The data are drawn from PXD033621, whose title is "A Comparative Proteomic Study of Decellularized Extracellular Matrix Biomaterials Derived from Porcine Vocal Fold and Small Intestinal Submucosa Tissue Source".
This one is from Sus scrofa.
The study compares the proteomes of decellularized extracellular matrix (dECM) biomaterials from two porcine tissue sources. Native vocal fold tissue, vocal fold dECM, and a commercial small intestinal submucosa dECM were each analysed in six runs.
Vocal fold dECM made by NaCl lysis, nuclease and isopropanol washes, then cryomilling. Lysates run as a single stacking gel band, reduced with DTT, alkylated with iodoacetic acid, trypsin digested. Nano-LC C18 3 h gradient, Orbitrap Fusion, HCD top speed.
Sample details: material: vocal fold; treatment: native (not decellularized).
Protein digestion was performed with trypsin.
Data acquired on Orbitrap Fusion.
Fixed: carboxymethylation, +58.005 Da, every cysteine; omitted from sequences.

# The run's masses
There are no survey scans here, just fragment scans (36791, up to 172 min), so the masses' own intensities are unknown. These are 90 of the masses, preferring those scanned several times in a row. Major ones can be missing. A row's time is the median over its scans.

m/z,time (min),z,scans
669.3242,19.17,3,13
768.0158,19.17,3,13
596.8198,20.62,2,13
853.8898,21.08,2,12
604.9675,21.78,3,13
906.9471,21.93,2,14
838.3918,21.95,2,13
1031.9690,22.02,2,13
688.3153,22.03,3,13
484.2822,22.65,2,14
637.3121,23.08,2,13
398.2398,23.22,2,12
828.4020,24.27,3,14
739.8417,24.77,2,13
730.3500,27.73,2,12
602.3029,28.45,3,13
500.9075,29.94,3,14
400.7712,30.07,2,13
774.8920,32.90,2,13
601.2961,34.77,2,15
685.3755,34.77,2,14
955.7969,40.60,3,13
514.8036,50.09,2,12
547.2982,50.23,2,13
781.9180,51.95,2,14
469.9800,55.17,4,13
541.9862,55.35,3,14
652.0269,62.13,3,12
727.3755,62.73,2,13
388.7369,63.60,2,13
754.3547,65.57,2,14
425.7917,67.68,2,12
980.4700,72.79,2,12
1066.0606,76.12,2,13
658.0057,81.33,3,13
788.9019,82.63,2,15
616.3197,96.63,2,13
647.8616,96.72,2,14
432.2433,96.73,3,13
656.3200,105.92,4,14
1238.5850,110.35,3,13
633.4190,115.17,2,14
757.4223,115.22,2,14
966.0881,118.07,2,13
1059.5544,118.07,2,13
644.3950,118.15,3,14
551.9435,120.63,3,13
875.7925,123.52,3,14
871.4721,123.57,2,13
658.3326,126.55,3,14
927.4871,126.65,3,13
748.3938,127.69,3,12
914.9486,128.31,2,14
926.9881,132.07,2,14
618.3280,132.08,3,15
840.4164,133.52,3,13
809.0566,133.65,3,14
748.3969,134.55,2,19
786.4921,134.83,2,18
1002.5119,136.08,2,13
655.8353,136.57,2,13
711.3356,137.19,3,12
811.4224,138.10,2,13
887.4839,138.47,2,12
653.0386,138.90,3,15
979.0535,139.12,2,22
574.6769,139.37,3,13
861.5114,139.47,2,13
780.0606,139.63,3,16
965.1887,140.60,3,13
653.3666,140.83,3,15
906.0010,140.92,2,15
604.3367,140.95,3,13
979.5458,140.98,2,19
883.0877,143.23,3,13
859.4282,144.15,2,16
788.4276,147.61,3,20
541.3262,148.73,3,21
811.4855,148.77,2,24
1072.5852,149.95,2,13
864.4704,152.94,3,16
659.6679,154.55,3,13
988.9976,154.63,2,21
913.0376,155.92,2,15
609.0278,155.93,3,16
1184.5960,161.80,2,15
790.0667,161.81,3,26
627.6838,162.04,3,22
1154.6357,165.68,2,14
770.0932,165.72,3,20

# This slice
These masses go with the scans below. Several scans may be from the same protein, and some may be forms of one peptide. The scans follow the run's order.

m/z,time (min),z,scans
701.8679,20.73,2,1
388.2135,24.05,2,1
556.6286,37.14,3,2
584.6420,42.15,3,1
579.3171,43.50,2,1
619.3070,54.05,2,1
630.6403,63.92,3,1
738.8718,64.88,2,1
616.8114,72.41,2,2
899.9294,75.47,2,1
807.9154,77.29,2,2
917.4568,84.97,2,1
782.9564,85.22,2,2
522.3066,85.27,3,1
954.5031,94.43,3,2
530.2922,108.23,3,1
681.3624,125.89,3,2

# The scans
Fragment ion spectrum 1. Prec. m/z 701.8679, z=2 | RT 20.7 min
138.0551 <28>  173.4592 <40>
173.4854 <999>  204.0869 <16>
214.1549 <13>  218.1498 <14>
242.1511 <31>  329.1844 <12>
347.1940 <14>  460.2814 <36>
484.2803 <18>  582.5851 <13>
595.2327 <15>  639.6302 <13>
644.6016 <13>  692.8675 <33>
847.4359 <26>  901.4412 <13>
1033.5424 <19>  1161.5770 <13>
Marked peaks: a_2 at 214.15 | y_2 at 218.15 | b_2 at 242.15 | precursor-H2O(2+) at 692.87 | y_10 at 847.44 | y_12 at 1033.54 | y_13 at 1161.58
Candidates, best first:
* QLQSVSQAAASGGAK | highly likely
Source protein: Cytoplasmic dynein 1 heavy chain 1 (A0A480ITF4)

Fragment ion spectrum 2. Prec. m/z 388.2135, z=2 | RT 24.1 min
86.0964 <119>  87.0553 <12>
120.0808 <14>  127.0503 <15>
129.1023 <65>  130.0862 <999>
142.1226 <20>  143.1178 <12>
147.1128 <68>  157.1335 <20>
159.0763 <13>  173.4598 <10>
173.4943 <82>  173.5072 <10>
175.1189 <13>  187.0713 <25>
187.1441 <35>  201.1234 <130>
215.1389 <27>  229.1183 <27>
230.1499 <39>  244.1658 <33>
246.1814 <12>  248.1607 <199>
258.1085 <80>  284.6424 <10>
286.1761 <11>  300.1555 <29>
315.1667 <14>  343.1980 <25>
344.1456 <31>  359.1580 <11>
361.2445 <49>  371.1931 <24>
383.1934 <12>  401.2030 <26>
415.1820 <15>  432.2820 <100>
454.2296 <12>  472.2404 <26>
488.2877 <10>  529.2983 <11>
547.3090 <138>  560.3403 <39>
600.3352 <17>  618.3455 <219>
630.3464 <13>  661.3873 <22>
Marked peaks: imm L/I at 86.10 | y_1-H2O at 129.10 | y_1-NH3 at 130.09 | y_1 at 147.11 | DA-CO internal at 159.08 | DA internal at 187.07 | IT-CO internal at 187.14 | a_2 at 201.12 | IT internal at 215.14 | b_2 at 229.12 | y_2-H2O at 230.15 | y_2 at 248.16 | AIT internal at 286.18 | LDA internal at 300.16 | b_3 at 344.15 | y_3 at 361.24 | DAIT internal at 401.20 | b_4 at 415.18 | y_4 at 432.28 | y_5-H2O at 529.30 | y_5 at 547.31
Candidates, best first:
* DLDAITK | almost certain
Source protein: Phosphoacetylglucosamine mutase (PGM3, F1RQM2)

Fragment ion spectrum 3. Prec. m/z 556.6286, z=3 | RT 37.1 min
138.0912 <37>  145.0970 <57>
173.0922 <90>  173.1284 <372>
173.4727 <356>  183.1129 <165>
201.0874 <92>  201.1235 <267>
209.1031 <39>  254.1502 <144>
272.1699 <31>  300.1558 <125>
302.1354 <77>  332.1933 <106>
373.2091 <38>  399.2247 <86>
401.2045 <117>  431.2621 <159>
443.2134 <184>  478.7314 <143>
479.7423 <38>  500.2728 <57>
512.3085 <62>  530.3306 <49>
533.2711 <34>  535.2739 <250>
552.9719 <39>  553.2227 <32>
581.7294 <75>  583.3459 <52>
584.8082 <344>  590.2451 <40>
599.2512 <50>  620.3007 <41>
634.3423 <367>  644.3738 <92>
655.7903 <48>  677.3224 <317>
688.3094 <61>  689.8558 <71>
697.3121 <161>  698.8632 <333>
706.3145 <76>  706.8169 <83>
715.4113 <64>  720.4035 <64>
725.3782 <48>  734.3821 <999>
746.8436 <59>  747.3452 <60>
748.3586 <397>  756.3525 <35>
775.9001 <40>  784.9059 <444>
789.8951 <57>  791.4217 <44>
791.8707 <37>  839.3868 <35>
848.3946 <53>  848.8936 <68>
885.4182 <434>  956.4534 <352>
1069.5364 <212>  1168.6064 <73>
Marked peaks: TA-CO internal at 145.10 | TA internal at 173.09 | a_2 at 173.13 | b_2-H2O at 183.11 | AE internal at 201.09 | b_2 at 201.12 | AH internal at 209.10 | b_3-H2O at 254.15 | y_2 at 272.17 | AEV internal at 300.16 | TAE internal at 302.14 | a_4 at 373.21 | AEVV internal at 399.22 | b_4 at 401.20 | y_9(2+) at 443.21 | y_10(2+) at 478.73 | b_5 at 500.27 | y_5 at 533.27 | y_11(2+) at 535.27 | y_12(2+) at 584.81 | y_6 at 620.30 | y_13(2+) at 634.34 | y_7 at 677.32 | b_15-H2O(2+) at 689.86 | b_15(2+) at 698.86 | y_15-H2O(2+) at 725.38 | y_15(2+) at 734.38 | y_8 at 748.36 | y_16-H2O(2+) at 775.90 | y_16(2+) at 784.91 | y_9 at 885.42 | y_10 at 956.45 | y_11 at 1069.54 | y_12 at 1168.61
Candidates, best first:
* VTAEVVLAHAGSSSSPR | almost certain
Source protein: Dolichyl-diphosphooligosaccharide--protein glycosyltransferase subunit 1 (RPN1, Q9GMB0)

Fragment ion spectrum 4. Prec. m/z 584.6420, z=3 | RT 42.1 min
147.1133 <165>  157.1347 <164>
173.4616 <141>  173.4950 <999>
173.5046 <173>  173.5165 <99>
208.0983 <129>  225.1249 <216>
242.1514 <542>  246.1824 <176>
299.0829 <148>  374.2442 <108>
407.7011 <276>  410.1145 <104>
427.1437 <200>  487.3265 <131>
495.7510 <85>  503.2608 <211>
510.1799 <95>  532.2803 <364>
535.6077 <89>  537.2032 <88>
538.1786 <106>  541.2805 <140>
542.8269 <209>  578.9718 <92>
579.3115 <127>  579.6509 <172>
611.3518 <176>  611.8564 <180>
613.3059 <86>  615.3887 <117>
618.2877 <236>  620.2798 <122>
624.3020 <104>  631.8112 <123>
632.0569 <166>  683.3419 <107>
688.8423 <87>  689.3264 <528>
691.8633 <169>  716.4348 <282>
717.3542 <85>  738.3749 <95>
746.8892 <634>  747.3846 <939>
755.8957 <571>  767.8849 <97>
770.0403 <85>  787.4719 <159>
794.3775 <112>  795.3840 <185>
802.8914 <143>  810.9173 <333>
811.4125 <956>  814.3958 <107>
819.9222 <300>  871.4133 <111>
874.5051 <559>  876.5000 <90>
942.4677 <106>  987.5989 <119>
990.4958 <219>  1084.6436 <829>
Marked peaks: y_1 at 147.11 | b_2-NH3 at 225.12 | b_2 at 242.15 | y_2 at 246.18 | CH internal at 299.08 | y_3 at 374.24 | QCH internal at 427.14 | y_4 at 487.33 | y_10(2+) at 542.83 | precursor-NH3(3+) at 578.97 | precursor-NH3(3+) 13C at 579.31 | precursor-NH3(3+) 13C2 at 579.65 | y_11(2+) at 611.35 | y_11(2+) 13C at 611.86 | y_5 at 615.39 | b_11-H2O(2+) at 624.30 | y_12(2+) at 691.86 | y_6 at 716.43 | y_13-H2O(2+) at 746.89 | y_13-NH3(2+) at 747.38 | y_13(2+) at 755.90 | y_7 at 787.47 | y_14-H2O(2+) at 810.92 | y_14-NH3(2+) at 811.41 | y_14(2+) at 819.92 | y_8 at 874.51 | y_9 at 987.60 | y_10 at 1084.64
Candidates, best first:
* LQQCHPLSATQIQVK | almost certain
Source protein: Spectrin alpha chain, non-erythrocytic 1 (SPTAN1, A0A8D1ZZX4)

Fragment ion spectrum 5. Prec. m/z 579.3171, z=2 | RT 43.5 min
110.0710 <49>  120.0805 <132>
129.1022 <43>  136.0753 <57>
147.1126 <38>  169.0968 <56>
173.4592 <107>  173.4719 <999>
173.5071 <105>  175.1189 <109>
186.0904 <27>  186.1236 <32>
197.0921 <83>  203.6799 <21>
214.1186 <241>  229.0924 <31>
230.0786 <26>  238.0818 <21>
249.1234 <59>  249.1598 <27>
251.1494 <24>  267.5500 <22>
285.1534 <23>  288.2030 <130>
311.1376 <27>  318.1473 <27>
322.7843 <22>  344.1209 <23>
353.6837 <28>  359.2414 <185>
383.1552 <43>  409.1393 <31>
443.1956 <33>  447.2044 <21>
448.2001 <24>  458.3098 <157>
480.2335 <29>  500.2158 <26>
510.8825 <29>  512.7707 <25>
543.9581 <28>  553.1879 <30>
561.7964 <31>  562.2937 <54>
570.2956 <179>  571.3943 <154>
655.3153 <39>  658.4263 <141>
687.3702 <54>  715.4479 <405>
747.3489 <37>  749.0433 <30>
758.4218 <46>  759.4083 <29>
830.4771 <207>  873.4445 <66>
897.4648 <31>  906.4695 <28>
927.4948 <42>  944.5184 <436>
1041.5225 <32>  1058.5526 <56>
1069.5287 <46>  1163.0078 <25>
Marked peaks: y_1 at 175.12 | a_2 at 186.12 | b_2-NH3 at 197.09 | b_2 at 214.12 | NN internal at 229.09 | ND internal at 230.08 | y_2 at 288.20 | b_3-NH3 at 311.14 | NND internal at 344.12 | y_3 at 359.24 | b_4 at 443.20 | y_4 at 458.31 | b_5 at 500.22 | y_5 at 571.39 | y_6 at 658.43 | y_7 at 715.45 | y_8 at 830.48 | y_9-NH3 at 927.49 | y_9 at 944.52 | y_10-NH3 at 1041.52 | y_10 at 1058.55
Candidates, best first:
* VNNDGSLVALR | almost certain
Source protein: Cadherin-13 (CDH13, A0A8D0JU15)

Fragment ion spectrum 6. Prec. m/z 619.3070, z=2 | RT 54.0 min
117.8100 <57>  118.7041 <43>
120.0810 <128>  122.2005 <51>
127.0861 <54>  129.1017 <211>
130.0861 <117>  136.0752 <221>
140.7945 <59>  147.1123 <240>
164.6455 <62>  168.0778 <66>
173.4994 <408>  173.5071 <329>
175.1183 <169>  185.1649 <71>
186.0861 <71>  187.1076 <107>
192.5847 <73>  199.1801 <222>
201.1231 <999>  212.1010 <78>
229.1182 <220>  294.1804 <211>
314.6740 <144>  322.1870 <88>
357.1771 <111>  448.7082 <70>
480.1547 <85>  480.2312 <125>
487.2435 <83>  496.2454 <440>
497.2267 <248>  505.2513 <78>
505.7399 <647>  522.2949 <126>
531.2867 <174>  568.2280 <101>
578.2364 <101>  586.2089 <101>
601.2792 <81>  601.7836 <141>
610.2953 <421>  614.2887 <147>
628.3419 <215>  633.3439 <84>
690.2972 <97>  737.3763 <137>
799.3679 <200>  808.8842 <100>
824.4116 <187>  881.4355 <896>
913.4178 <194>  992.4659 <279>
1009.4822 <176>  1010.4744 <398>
Marked peaks: imm F at 120.08 | y_1-H2O at 129.10 | y_1-NH3 at 130.09 | y_1 at 147.11 | QG internal at 186.09 | a_2 at 201.12 | b_2 at 229.12 | y_2 at 294.18 | b_3 at 357.18 | y_9-H2O(2+) at 496.25 | y_9(2+) at 505.25 | y_4 at 522.29 | precursor-H2O(2+) at 610.30 | y_6 at 737.38 | y_7 at 824.41 | y_8 at 881.44 | y_9-NH3 at 992.47 | y_9 at 1009.48
Candidates, best first:
* DIQGSSQDIFK | almost certain
Source protein: Cadherin-13 (CDH13, A0A8D0JU15)

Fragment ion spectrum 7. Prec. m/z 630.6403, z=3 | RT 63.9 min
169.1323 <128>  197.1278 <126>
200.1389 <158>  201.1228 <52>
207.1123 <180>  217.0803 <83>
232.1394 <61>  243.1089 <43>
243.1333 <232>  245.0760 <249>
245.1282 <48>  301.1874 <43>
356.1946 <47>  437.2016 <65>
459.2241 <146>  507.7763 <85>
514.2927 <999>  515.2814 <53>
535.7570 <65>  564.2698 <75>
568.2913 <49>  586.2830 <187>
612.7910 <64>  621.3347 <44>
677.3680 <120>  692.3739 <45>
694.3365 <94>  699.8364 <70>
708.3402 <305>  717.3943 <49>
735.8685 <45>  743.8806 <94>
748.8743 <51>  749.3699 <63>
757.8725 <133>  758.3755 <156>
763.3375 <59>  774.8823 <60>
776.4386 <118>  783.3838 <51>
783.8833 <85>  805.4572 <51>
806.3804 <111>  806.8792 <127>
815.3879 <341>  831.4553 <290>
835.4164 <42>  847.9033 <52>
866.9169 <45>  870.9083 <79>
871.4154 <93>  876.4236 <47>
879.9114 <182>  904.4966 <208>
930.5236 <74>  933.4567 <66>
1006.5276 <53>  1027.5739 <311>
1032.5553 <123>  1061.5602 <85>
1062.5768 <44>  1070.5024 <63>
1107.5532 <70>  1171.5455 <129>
Marked peaks: y_2-H2O at 243.13 | PFVD internal at 459.22 | b_11(2+) at 535.76 | b_12(2+) at 586.28 | y_11-NH3(2+) at 612.79 | b_14-NH3(2+) at 699.84 | b_14(2+) at 708.34 | b_15-H2O(2+) at 748.87 | b_15-NH3(2+) at 749.37 | b_15(2+) at 757.87 | b_15(2+) 13C at 758.38 | b_8 at 763.34 | b_16-H2O(2+) at 806.38 | b_16-NH3(2+) at 806.88 | b_16(2+) at 815.39 | b_17-H2O(2+) at 870.91 | b_17-H2O(2+) 13C at 871.42 | b_9 at 876.42 | b_17(2+) at 879.91 | b_10 at 933.46 | b_11 at 1070.50 | b_12-CH4SO at 1107.55 | b_12 at 1171.55
Candidates, best first:
* KSM(+15.99)AASGNLGHTPFVDEL | almost certain
Source protein: Cytochrome b-c1 complex subunit 2, mitochondrial (A0A480ZC83)

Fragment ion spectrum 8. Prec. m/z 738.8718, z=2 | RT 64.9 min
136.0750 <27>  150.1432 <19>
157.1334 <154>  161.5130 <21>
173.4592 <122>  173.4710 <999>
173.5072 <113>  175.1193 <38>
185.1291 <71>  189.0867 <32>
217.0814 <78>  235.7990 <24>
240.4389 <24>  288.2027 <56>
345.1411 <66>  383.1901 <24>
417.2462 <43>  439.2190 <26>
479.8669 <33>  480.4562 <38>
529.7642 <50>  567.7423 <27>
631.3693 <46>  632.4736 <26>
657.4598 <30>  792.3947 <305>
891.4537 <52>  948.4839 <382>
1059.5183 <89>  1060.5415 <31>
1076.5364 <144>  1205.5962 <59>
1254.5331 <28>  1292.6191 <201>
Marked peaks: a_2 at 157.13 | y_1 at 175.12 | b_2 at 185.13 | SE-CO internal at 189.09 | SE internal at 217.08 | y_2 at 288.20 | SEQ internal at 345.14 | b_4-H2O at 383.19 | y_3 at 417.25 | y_9-H2O(2+) at 529.76 | y_6 at 792.39 | y_7 at 891.45 | y_8 at 948.48 | y_9-NH3 at 1059.52 | y_9 at 1076.54 | y_10 at 1205.60 | y_11 at 1292.62
Candidates, best first:
* AISEQGVCTLEIR | almost certain
Source protein: Myosin-binding protein H (A0A8D1W4V3)

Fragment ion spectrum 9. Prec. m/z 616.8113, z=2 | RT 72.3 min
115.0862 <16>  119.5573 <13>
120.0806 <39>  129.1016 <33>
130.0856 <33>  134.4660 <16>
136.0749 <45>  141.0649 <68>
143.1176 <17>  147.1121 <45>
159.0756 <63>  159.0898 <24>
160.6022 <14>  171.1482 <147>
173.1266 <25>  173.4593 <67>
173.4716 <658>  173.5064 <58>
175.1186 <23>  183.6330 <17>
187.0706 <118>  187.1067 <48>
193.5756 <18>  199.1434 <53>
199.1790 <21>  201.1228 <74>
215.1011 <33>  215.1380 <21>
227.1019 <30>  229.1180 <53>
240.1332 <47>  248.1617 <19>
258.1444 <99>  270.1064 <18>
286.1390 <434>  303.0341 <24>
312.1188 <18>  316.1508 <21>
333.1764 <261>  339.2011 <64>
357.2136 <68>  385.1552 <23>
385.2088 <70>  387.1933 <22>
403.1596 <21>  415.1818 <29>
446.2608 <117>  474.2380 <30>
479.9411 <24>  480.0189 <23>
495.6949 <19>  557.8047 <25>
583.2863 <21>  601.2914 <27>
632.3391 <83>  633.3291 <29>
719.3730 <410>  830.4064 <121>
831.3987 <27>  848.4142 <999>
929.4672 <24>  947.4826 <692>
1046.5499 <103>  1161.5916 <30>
Marked peaks: y_1-H2O at 129.10 | y_1-NH3 at 130.09 | y_1 at 147.11 | a_2 at 159.08 | imm W at 159.09 | VV-CO internal at 171.15 | b_2 at 187.07 | DV-CO internal at 187.11 | VV internal at 199.14 | VE-CO internal at 201.12 | DV internal at 215.10 | VE internal at 229.12 | a_3 at 258.14 | b_3 at 286.14 | y_3-NH3 at 316.15 | y_3 at 333.18 | a_4 at 357.21 | b_4 at 385.21 | ESW internal at 403.16 | y_4 at 446.26 | y_5 at 632.34 | y_6 at 719.37 | y_7-H2O at 830.41 | y_7 at 848.41 | y_8-H2O at 929.47 | y_8 at 947.48 | y_9 at 1046.55
Candidates, best first:
* ADVVESWIGEK | almost certain
Source protein: Spectrin alpha chain, non-erythrocytic 1 (SPTAN1, A0A8D1ZZX4)

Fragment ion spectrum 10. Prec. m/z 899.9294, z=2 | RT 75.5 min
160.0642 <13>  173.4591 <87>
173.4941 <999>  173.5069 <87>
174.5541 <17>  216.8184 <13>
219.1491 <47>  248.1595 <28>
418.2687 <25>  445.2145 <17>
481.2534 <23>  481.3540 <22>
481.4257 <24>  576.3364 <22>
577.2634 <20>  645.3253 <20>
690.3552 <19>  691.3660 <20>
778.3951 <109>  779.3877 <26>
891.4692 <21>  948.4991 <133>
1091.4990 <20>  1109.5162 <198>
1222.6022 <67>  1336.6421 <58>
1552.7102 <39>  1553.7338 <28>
Marked peaks: a_2 at 219.15 | y_2 at 248.16 | y_4 at 418.27 | b_4-H2O at 445.21 | y_6 at 576.34 | b_5 at 577.26 | b_6 at 690.36 | y_7 at 691.37 | y_8 at 778.40 | y_9 at 891.47 | y_10 at 948.50 | y_11-H2O at 1091.50 | y_11 at 1109.52 | y_12 at 1222.60 | y_13 at 1336.64 | y_15 at 1552.71
Candidates, best first:
* VFSENLCGLSDSAAVTK | almost certain
Source protein: Myosin-binding protein H (A0A8D1W4V3)

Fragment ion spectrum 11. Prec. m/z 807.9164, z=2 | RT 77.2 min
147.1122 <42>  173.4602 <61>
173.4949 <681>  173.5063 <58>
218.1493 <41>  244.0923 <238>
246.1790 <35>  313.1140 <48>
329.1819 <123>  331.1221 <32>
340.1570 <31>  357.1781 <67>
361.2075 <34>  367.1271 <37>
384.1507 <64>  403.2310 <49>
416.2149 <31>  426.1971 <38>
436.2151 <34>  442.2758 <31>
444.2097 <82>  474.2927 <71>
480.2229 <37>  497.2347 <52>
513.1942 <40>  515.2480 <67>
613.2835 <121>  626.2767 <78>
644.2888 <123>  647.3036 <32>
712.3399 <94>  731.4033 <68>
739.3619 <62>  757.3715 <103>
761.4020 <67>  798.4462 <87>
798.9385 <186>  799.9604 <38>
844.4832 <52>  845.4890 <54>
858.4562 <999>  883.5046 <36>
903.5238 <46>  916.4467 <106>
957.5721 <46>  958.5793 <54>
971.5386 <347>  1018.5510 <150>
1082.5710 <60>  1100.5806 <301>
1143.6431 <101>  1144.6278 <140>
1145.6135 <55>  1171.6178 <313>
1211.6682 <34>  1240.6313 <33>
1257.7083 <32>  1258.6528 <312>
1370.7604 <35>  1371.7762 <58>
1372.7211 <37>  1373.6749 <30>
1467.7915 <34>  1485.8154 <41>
Marked peaks: y_1 at 147.11 | b_3 at 244.09 | y_2 at 246.18 | a_4 at 329.18 | b_4 at 357.18 | y_3 at 361.21 | a_5 at 416.21 | b_5-H2O at 426.20 | b_5 at 444.21 | y_4 at 474.29 | b_6-H2O at 497.23 | b_6 at 515.25 | PSAELD internal at 613.28 | b_7-H2O at 626.28 | b_7 at 644.29 | b_8-H2O at 739.36 | b_8 at 757.37 | y_7 at 761.40 | y_8 at 858.46 | y_9 at 971.54 | y_10-H2O at 1082.57 | y_10 at 1100.58 | y_11 at 1171.62 | y_12-H2O at 1240.63 | y_12 at 1258.65
Candidates, best first:
* AGDLSAELPSAELDVK | almost certain
Source protein: PDZ domain-containing protein (A0A8D0N783)
Probably co-isolated: KNNLGELINTLNAAK [z=2] - y_2 at 218.15 | y_4 at 403.23 | y_7 at 731.40 | y_8 at 844.48 | y_9 at 957.57 | y_13 at 1370.76

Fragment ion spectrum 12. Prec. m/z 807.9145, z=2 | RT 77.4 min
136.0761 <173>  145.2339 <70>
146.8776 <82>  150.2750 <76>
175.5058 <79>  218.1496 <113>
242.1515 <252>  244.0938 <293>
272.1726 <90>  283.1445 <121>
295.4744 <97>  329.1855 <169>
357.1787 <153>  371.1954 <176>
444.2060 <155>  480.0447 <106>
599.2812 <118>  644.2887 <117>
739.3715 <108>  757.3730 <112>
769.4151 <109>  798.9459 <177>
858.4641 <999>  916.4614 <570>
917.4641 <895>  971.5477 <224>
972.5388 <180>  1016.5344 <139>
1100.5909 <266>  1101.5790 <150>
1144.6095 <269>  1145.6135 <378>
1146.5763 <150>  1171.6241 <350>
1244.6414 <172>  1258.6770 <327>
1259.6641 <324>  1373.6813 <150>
The same precursor as scan 11 and at about the same time. Recurring here: scan 11's b_5, b_7, b_8, y_8, y_9, y_10, y_11 and y_12.
Marked peaks: b_3 at 244.09 | a_4 at 329.19 | b_4 at 357.18 | b_5 at 444.21 | b_7 at 644.29 | b_8-H2O at 739.37 | b_8 at 757.37 | y_8 at 858.46 | y_9 at 971.55 | y_10 at 1100.59 | y_11 at 1171.62 | y_12 at 1258.68
Candidates, best first:
* AGDLSAELPSAELDVK | highly likely
Source protein: PDZ domain-containing protein (A0A8D0N783)

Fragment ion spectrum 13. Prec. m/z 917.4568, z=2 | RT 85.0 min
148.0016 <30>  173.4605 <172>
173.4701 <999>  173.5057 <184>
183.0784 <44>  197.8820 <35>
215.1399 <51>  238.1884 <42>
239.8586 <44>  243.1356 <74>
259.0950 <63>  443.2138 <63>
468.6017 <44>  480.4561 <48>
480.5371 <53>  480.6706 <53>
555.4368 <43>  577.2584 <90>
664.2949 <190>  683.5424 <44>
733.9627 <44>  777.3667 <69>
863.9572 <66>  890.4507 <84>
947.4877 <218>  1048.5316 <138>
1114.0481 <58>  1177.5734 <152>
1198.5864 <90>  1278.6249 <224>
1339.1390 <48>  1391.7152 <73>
Marked peaks: b_2-H2O at 183.08 | b_4 at 443.21 | y_5 at 577.26 | y_6 at 664.29 | y_7 at 777.37 | y_8 at 890.45 | y_9 at 947.49 | y_10 at 1048.53 | y_11 at 1177.57 | y_12 at 1278.62 | y_13 at 1391.72
Candidates, best first:
* EALELTETGLLSGSEER | almost certain
Source protein: Cytoplasmic dynein 1 heavy chain 1 (A0A480ITF4)

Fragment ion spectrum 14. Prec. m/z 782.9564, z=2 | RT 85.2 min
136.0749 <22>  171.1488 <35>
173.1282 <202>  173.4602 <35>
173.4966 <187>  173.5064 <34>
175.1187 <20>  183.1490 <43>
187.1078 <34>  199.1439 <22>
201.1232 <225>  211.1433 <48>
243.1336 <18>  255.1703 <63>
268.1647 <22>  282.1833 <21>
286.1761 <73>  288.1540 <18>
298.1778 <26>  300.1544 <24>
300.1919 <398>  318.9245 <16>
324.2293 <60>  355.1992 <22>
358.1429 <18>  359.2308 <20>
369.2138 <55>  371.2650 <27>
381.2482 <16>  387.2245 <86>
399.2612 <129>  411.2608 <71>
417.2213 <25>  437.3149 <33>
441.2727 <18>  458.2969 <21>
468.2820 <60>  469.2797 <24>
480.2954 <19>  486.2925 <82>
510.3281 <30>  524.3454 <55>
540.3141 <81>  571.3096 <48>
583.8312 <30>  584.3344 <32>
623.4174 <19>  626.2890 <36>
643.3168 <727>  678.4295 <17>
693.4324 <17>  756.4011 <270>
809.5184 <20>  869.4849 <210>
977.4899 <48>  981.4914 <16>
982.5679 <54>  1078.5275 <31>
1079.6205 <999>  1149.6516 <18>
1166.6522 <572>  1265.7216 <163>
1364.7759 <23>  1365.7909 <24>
Marked peaks: VV-CO internal at 171.15 | a_2 at 173.13 | y_1 at 175.12 | PI-CO internal at 183.15 | VS internal at 187.11 | VV internal at 199.14 | b_2 at 201.12 | PI internal at 211.14 | VVS-H2O internal at 268.16 | b_3-H2O at 282.18 | VVS internal at 286.18 | SPI internal at 298.18 | b_3 at 300.19 | PIL internal at 324.23 | a_4 at 371.27 | b_4-H2O at 381.25 | b_4 at 399.26 | SPIL internal at 411.26 | y_3 at 417.22 | PILI internal at 437.31 | a_5 at 458.30 | b_5-H2O at 468.28 | b_5 at 486.29 | y_9(2+) at 540.31 | y_10(2+) at 583.83 | y_10(2+) 13C at 584.33 | y_5-NH3 at 626.29 | y_5 at 643.32 | y_6 at 756.40 | b_8 at 809.52 | y_7 at 869.48 | y_8 at 982.57 | y_9 at 1079.62 | y_10 at 1166.65 | y_11 at 1265.72
Candidates, best first:
* SIVVSPILIPENQR | almost certain
Source protein: Cadherin-13 (CDH13, A0A8D0JU15)

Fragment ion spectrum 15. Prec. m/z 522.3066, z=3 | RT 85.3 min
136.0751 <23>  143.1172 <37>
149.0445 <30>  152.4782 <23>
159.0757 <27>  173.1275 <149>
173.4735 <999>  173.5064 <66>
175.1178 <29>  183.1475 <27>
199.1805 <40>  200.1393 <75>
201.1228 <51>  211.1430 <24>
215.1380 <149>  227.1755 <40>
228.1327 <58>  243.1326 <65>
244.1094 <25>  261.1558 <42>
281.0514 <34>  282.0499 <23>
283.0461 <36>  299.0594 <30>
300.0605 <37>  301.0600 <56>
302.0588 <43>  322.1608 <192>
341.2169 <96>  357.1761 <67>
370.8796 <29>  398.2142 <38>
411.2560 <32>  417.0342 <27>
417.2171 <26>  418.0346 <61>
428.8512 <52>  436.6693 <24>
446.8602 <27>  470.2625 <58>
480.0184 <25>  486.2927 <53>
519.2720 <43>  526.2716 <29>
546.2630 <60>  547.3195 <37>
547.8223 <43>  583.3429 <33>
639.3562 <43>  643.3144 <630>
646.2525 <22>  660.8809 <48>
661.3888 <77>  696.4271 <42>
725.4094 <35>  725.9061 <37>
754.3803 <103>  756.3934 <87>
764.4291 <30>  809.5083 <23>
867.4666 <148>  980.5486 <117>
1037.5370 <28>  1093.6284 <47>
Same neutral mass as scan 14, at another charge and at about the same time. Recurring here: scan 14's b_2, b_5, b_8, y_1, y_3, y_5 and y_6.
Marked peaks: a_2 at 173.13 | y_1 at 175.12 | b_2 at 201.12 | y_5(2+) at 322.16 | SPIL internal at 411.26 | y_3 at 417.22 | b_5 at 486.29 | y_4 at 546.26 | b_6 at 583.34 | y_5 at 643.31 | b_7 at 696.43 | y_6 at 756.39 | b_8 at 809.51
Candidates, best first:
* SIVVSPILIPENQR | almost certain
Source protein: Cadherin-13 (CDH13, A0A8D0JU15)
Probably co-isolated: LENLLLLDLQHNK [z=3] - b_2 at 243.13 | y_2 at 261.16 | b_3 at 357.18 | y_3 at 398.21 | b_4 at 470.26 | y_4 at 526.27 | y_5 at 639.36 | y_6 at 754.38 | y_7 at 867.47 | y_8 at 980.55 | y_9 at 1093.63

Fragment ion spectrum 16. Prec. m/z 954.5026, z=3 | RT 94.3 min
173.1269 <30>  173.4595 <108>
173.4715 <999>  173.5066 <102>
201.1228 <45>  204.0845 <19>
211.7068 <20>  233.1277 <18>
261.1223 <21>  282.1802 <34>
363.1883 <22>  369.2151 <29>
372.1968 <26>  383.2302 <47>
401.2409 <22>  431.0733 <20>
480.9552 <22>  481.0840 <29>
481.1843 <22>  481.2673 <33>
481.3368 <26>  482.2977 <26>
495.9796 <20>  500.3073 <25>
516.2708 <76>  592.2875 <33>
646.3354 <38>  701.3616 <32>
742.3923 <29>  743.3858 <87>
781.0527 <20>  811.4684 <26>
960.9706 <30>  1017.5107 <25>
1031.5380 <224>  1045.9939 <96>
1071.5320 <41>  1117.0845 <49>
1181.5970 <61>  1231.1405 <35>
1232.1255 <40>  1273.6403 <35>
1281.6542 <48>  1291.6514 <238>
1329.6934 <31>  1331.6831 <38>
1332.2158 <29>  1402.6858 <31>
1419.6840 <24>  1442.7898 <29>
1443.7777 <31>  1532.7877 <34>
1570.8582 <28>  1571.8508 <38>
Marked peaks: a_2 at 173.13 | b_2 at 201.12 | b_3-H2O at 282.18 | y_3 at 363.19 | b_4-H2O at 383.23 | b_4 at 401.24 | b_5-H2O at 482.30 | b_5 at 500.31 | y_9(2+) at 516.27 | y_5 at 592.29 | y_11(2+) at 646.34 | y_12-H2O(2+) at 701.36 | b_8-H2O at 811.47 | y_9 at 1031.54 | y_19(2+) at 1117.08 | y_20(2+) at 1181.60 | y_21(2+) at 1231.14 | y_11-H2O at 1273.64 | y_22(2+) at 1281.65 | y_11 at 1291.65 | b_12 at 1329.69 | y_12-NH3 at 1402.69 | y_12 at 1419.68 | b_13 at 1442.79 | y_13 at 1532.79 | b_14 at 1570.86 | b_14 13C at 1571.85
Candidates, best first:
* ISVTVETVYTHVLQPYPTQITQSEK | highly likely
Source protein: Dolichyl-diphosphooligosaccharide--protein glycosyltransferase subunit 1 (RPN1, Q9GMB0)

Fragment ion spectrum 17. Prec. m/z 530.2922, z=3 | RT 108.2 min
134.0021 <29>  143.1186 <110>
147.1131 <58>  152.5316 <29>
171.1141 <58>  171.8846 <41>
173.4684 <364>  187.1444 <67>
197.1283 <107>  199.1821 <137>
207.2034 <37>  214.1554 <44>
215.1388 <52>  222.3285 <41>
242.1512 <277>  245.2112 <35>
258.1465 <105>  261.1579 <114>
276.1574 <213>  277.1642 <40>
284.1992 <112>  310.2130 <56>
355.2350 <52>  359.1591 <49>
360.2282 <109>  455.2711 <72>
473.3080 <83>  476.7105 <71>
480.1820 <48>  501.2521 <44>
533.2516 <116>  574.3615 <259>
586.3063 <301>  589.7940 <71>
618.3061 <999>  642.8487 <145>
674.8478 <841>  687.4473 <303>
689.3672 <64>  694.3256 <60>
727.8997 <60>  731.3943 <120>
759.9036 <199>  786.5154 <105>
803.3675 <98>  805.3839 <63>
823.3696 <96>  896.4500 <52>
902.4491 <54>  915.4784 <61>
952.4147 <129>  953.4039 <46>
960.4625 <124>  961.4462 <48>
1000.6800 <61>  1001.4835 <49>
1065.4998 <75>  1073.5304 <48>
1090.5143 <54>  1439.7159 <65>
Marked peaks: a_2 at 143.12 | y_1 at 147.11 | b_2 at 171.11 | y_2 at 261.16 | y_3 at 360.23 | y_4 at 473.31 | y_5 at 574.36 | y_6 at 687.45 | y_7 at 786.52 | b_7 at 803.37
Candidates, best first:
* VACITEQVLTLVNK | almost certain
Source protein: Dolichyl-diphosphooligosaccharide--protein glycosyltransferase subunit 1 (RPN1, Q9GMB0)
Probably co-isolated: AGLLGLLEEM(+15.99)RDEK [z=3] - b_3 at 242.15 | y_2 at 276.16 | b_4 at 355.24 | y_5 at 694.33 | y_6 at 823.37 | y_7 at 952.41 | y_8 at 1065.50

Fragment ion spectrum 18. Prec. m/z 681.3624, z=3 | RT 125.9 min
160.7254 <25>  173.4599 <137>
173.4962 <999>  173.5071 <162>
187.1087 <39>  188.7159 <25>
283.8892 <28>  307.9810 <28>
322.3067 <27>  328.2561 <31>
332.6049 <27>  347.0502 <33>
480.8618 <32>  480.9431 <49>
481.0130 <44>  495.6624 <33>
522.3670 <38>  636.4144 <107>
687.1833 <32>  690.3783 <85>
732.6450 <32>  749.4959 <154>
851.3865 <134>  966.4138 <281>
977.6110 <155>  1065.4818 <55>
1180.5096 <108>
Marked peaks: b_5 at 522.37 | b_7 at 636.41 | b_8 at 749.50 | y_7 at 851.39 | y_8 at 966.41 | b_10 at 977.61 | y_9 at 1065.48 | y_10 at 1180.51
Candidates, best first:
* LPVVIGGLLDVDCSEDVIK | highly likely
Source protein: Clathrin heavy chain (CLTC, A0A8D1AA85)

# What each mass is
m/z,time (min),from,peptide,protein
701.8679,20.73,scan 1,QLQSVSQAAASGGAK,Cytoplasmic dynein 1 heavy chain 1 (A0A480ITF4)
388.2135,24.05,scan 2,DLDAITK,PGM3
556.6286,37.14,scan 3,VTAEVVLAHAGSSSSPR,RPN1
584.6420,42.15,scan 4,LQQCHPLSATQIQVK,SPTAN1
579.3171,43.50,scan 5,VNNDGSLVALR,CDH13
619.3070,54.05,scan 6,DIQGSSQDIFK,CDH13
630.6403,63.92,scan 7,KSM(+15.99)AASGNLGHTPFVDEL,"Cytochrome b-c1 complex subunit 2, mitochondrial (A0A480ZC83)"
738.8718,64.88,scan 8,AISEQGVCTLEIR,Myosin-binding protein H (A0A8D1W4V3)
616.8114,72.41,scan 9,ADVVESWIGEK,SPTAN1
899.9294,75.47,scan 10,VFSENLCGLSDSAAVTK,Myosin-binding protein H (A0A8D1W4V3)
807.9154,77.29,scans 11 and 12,AGDLSAELPSAELDVK,PDZ domain-containing protein (A0A8D0N783)
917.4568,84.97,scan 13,EALELTETGLLSGSEER,Cytoplasmic dynein 1 heavy chain 1 (A0A480ITF4)
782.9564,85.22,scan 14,SIVVSPILIPENQR,CDH13
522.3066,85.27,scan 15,SIVVSPILIPENQR,CDH13
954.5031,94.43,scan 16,ISVTVETVYTHVLQPYPTQITQSEK,RPN1
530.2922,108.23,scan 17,VACITEQVLTLVNK,RPN1
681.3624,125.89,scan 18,LPVVIGGLLDVDCSEDVIK,CLTC

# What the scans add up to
- Scans 1 and 13: 2 peptides of Cytoplasmic dynein 1 heavy chain 1 (A0A480ITF4). These scans cover residues 1322-1338 and 4508-4522 of its 4666 residues.
- Scans 3, 16 and 17: 3 peptides of Dolichyl-diphosphooligosaccharide--protein glycosyltransferase subunit 1 (RPN1, Q9GMB0). These scans cover residues 50-66, 128-152 and 476-489 of its 608 residues.
- Scans 4 and 9: 2 peptides of Spectrin alpha chain, non-erythrocytic 1 (SPTAN1, A0A8D1ZZX4). These scans cover residues 333-347 and 2002-2012 of its 2510 residues.
- Scans 5, 6, 14 and 15: 3 peptides of Cadherin-13 (CDH13, A0A8D0JU15). These scans cover residues 86-96, 127-137 and 150-163 of its 771 residues.
- Scans 8 and 10: 2 peptides of Myosin-binding protein H (A0A8D1W4V3). These scans cover residues 374-390 and 464-476 of its 515 residues.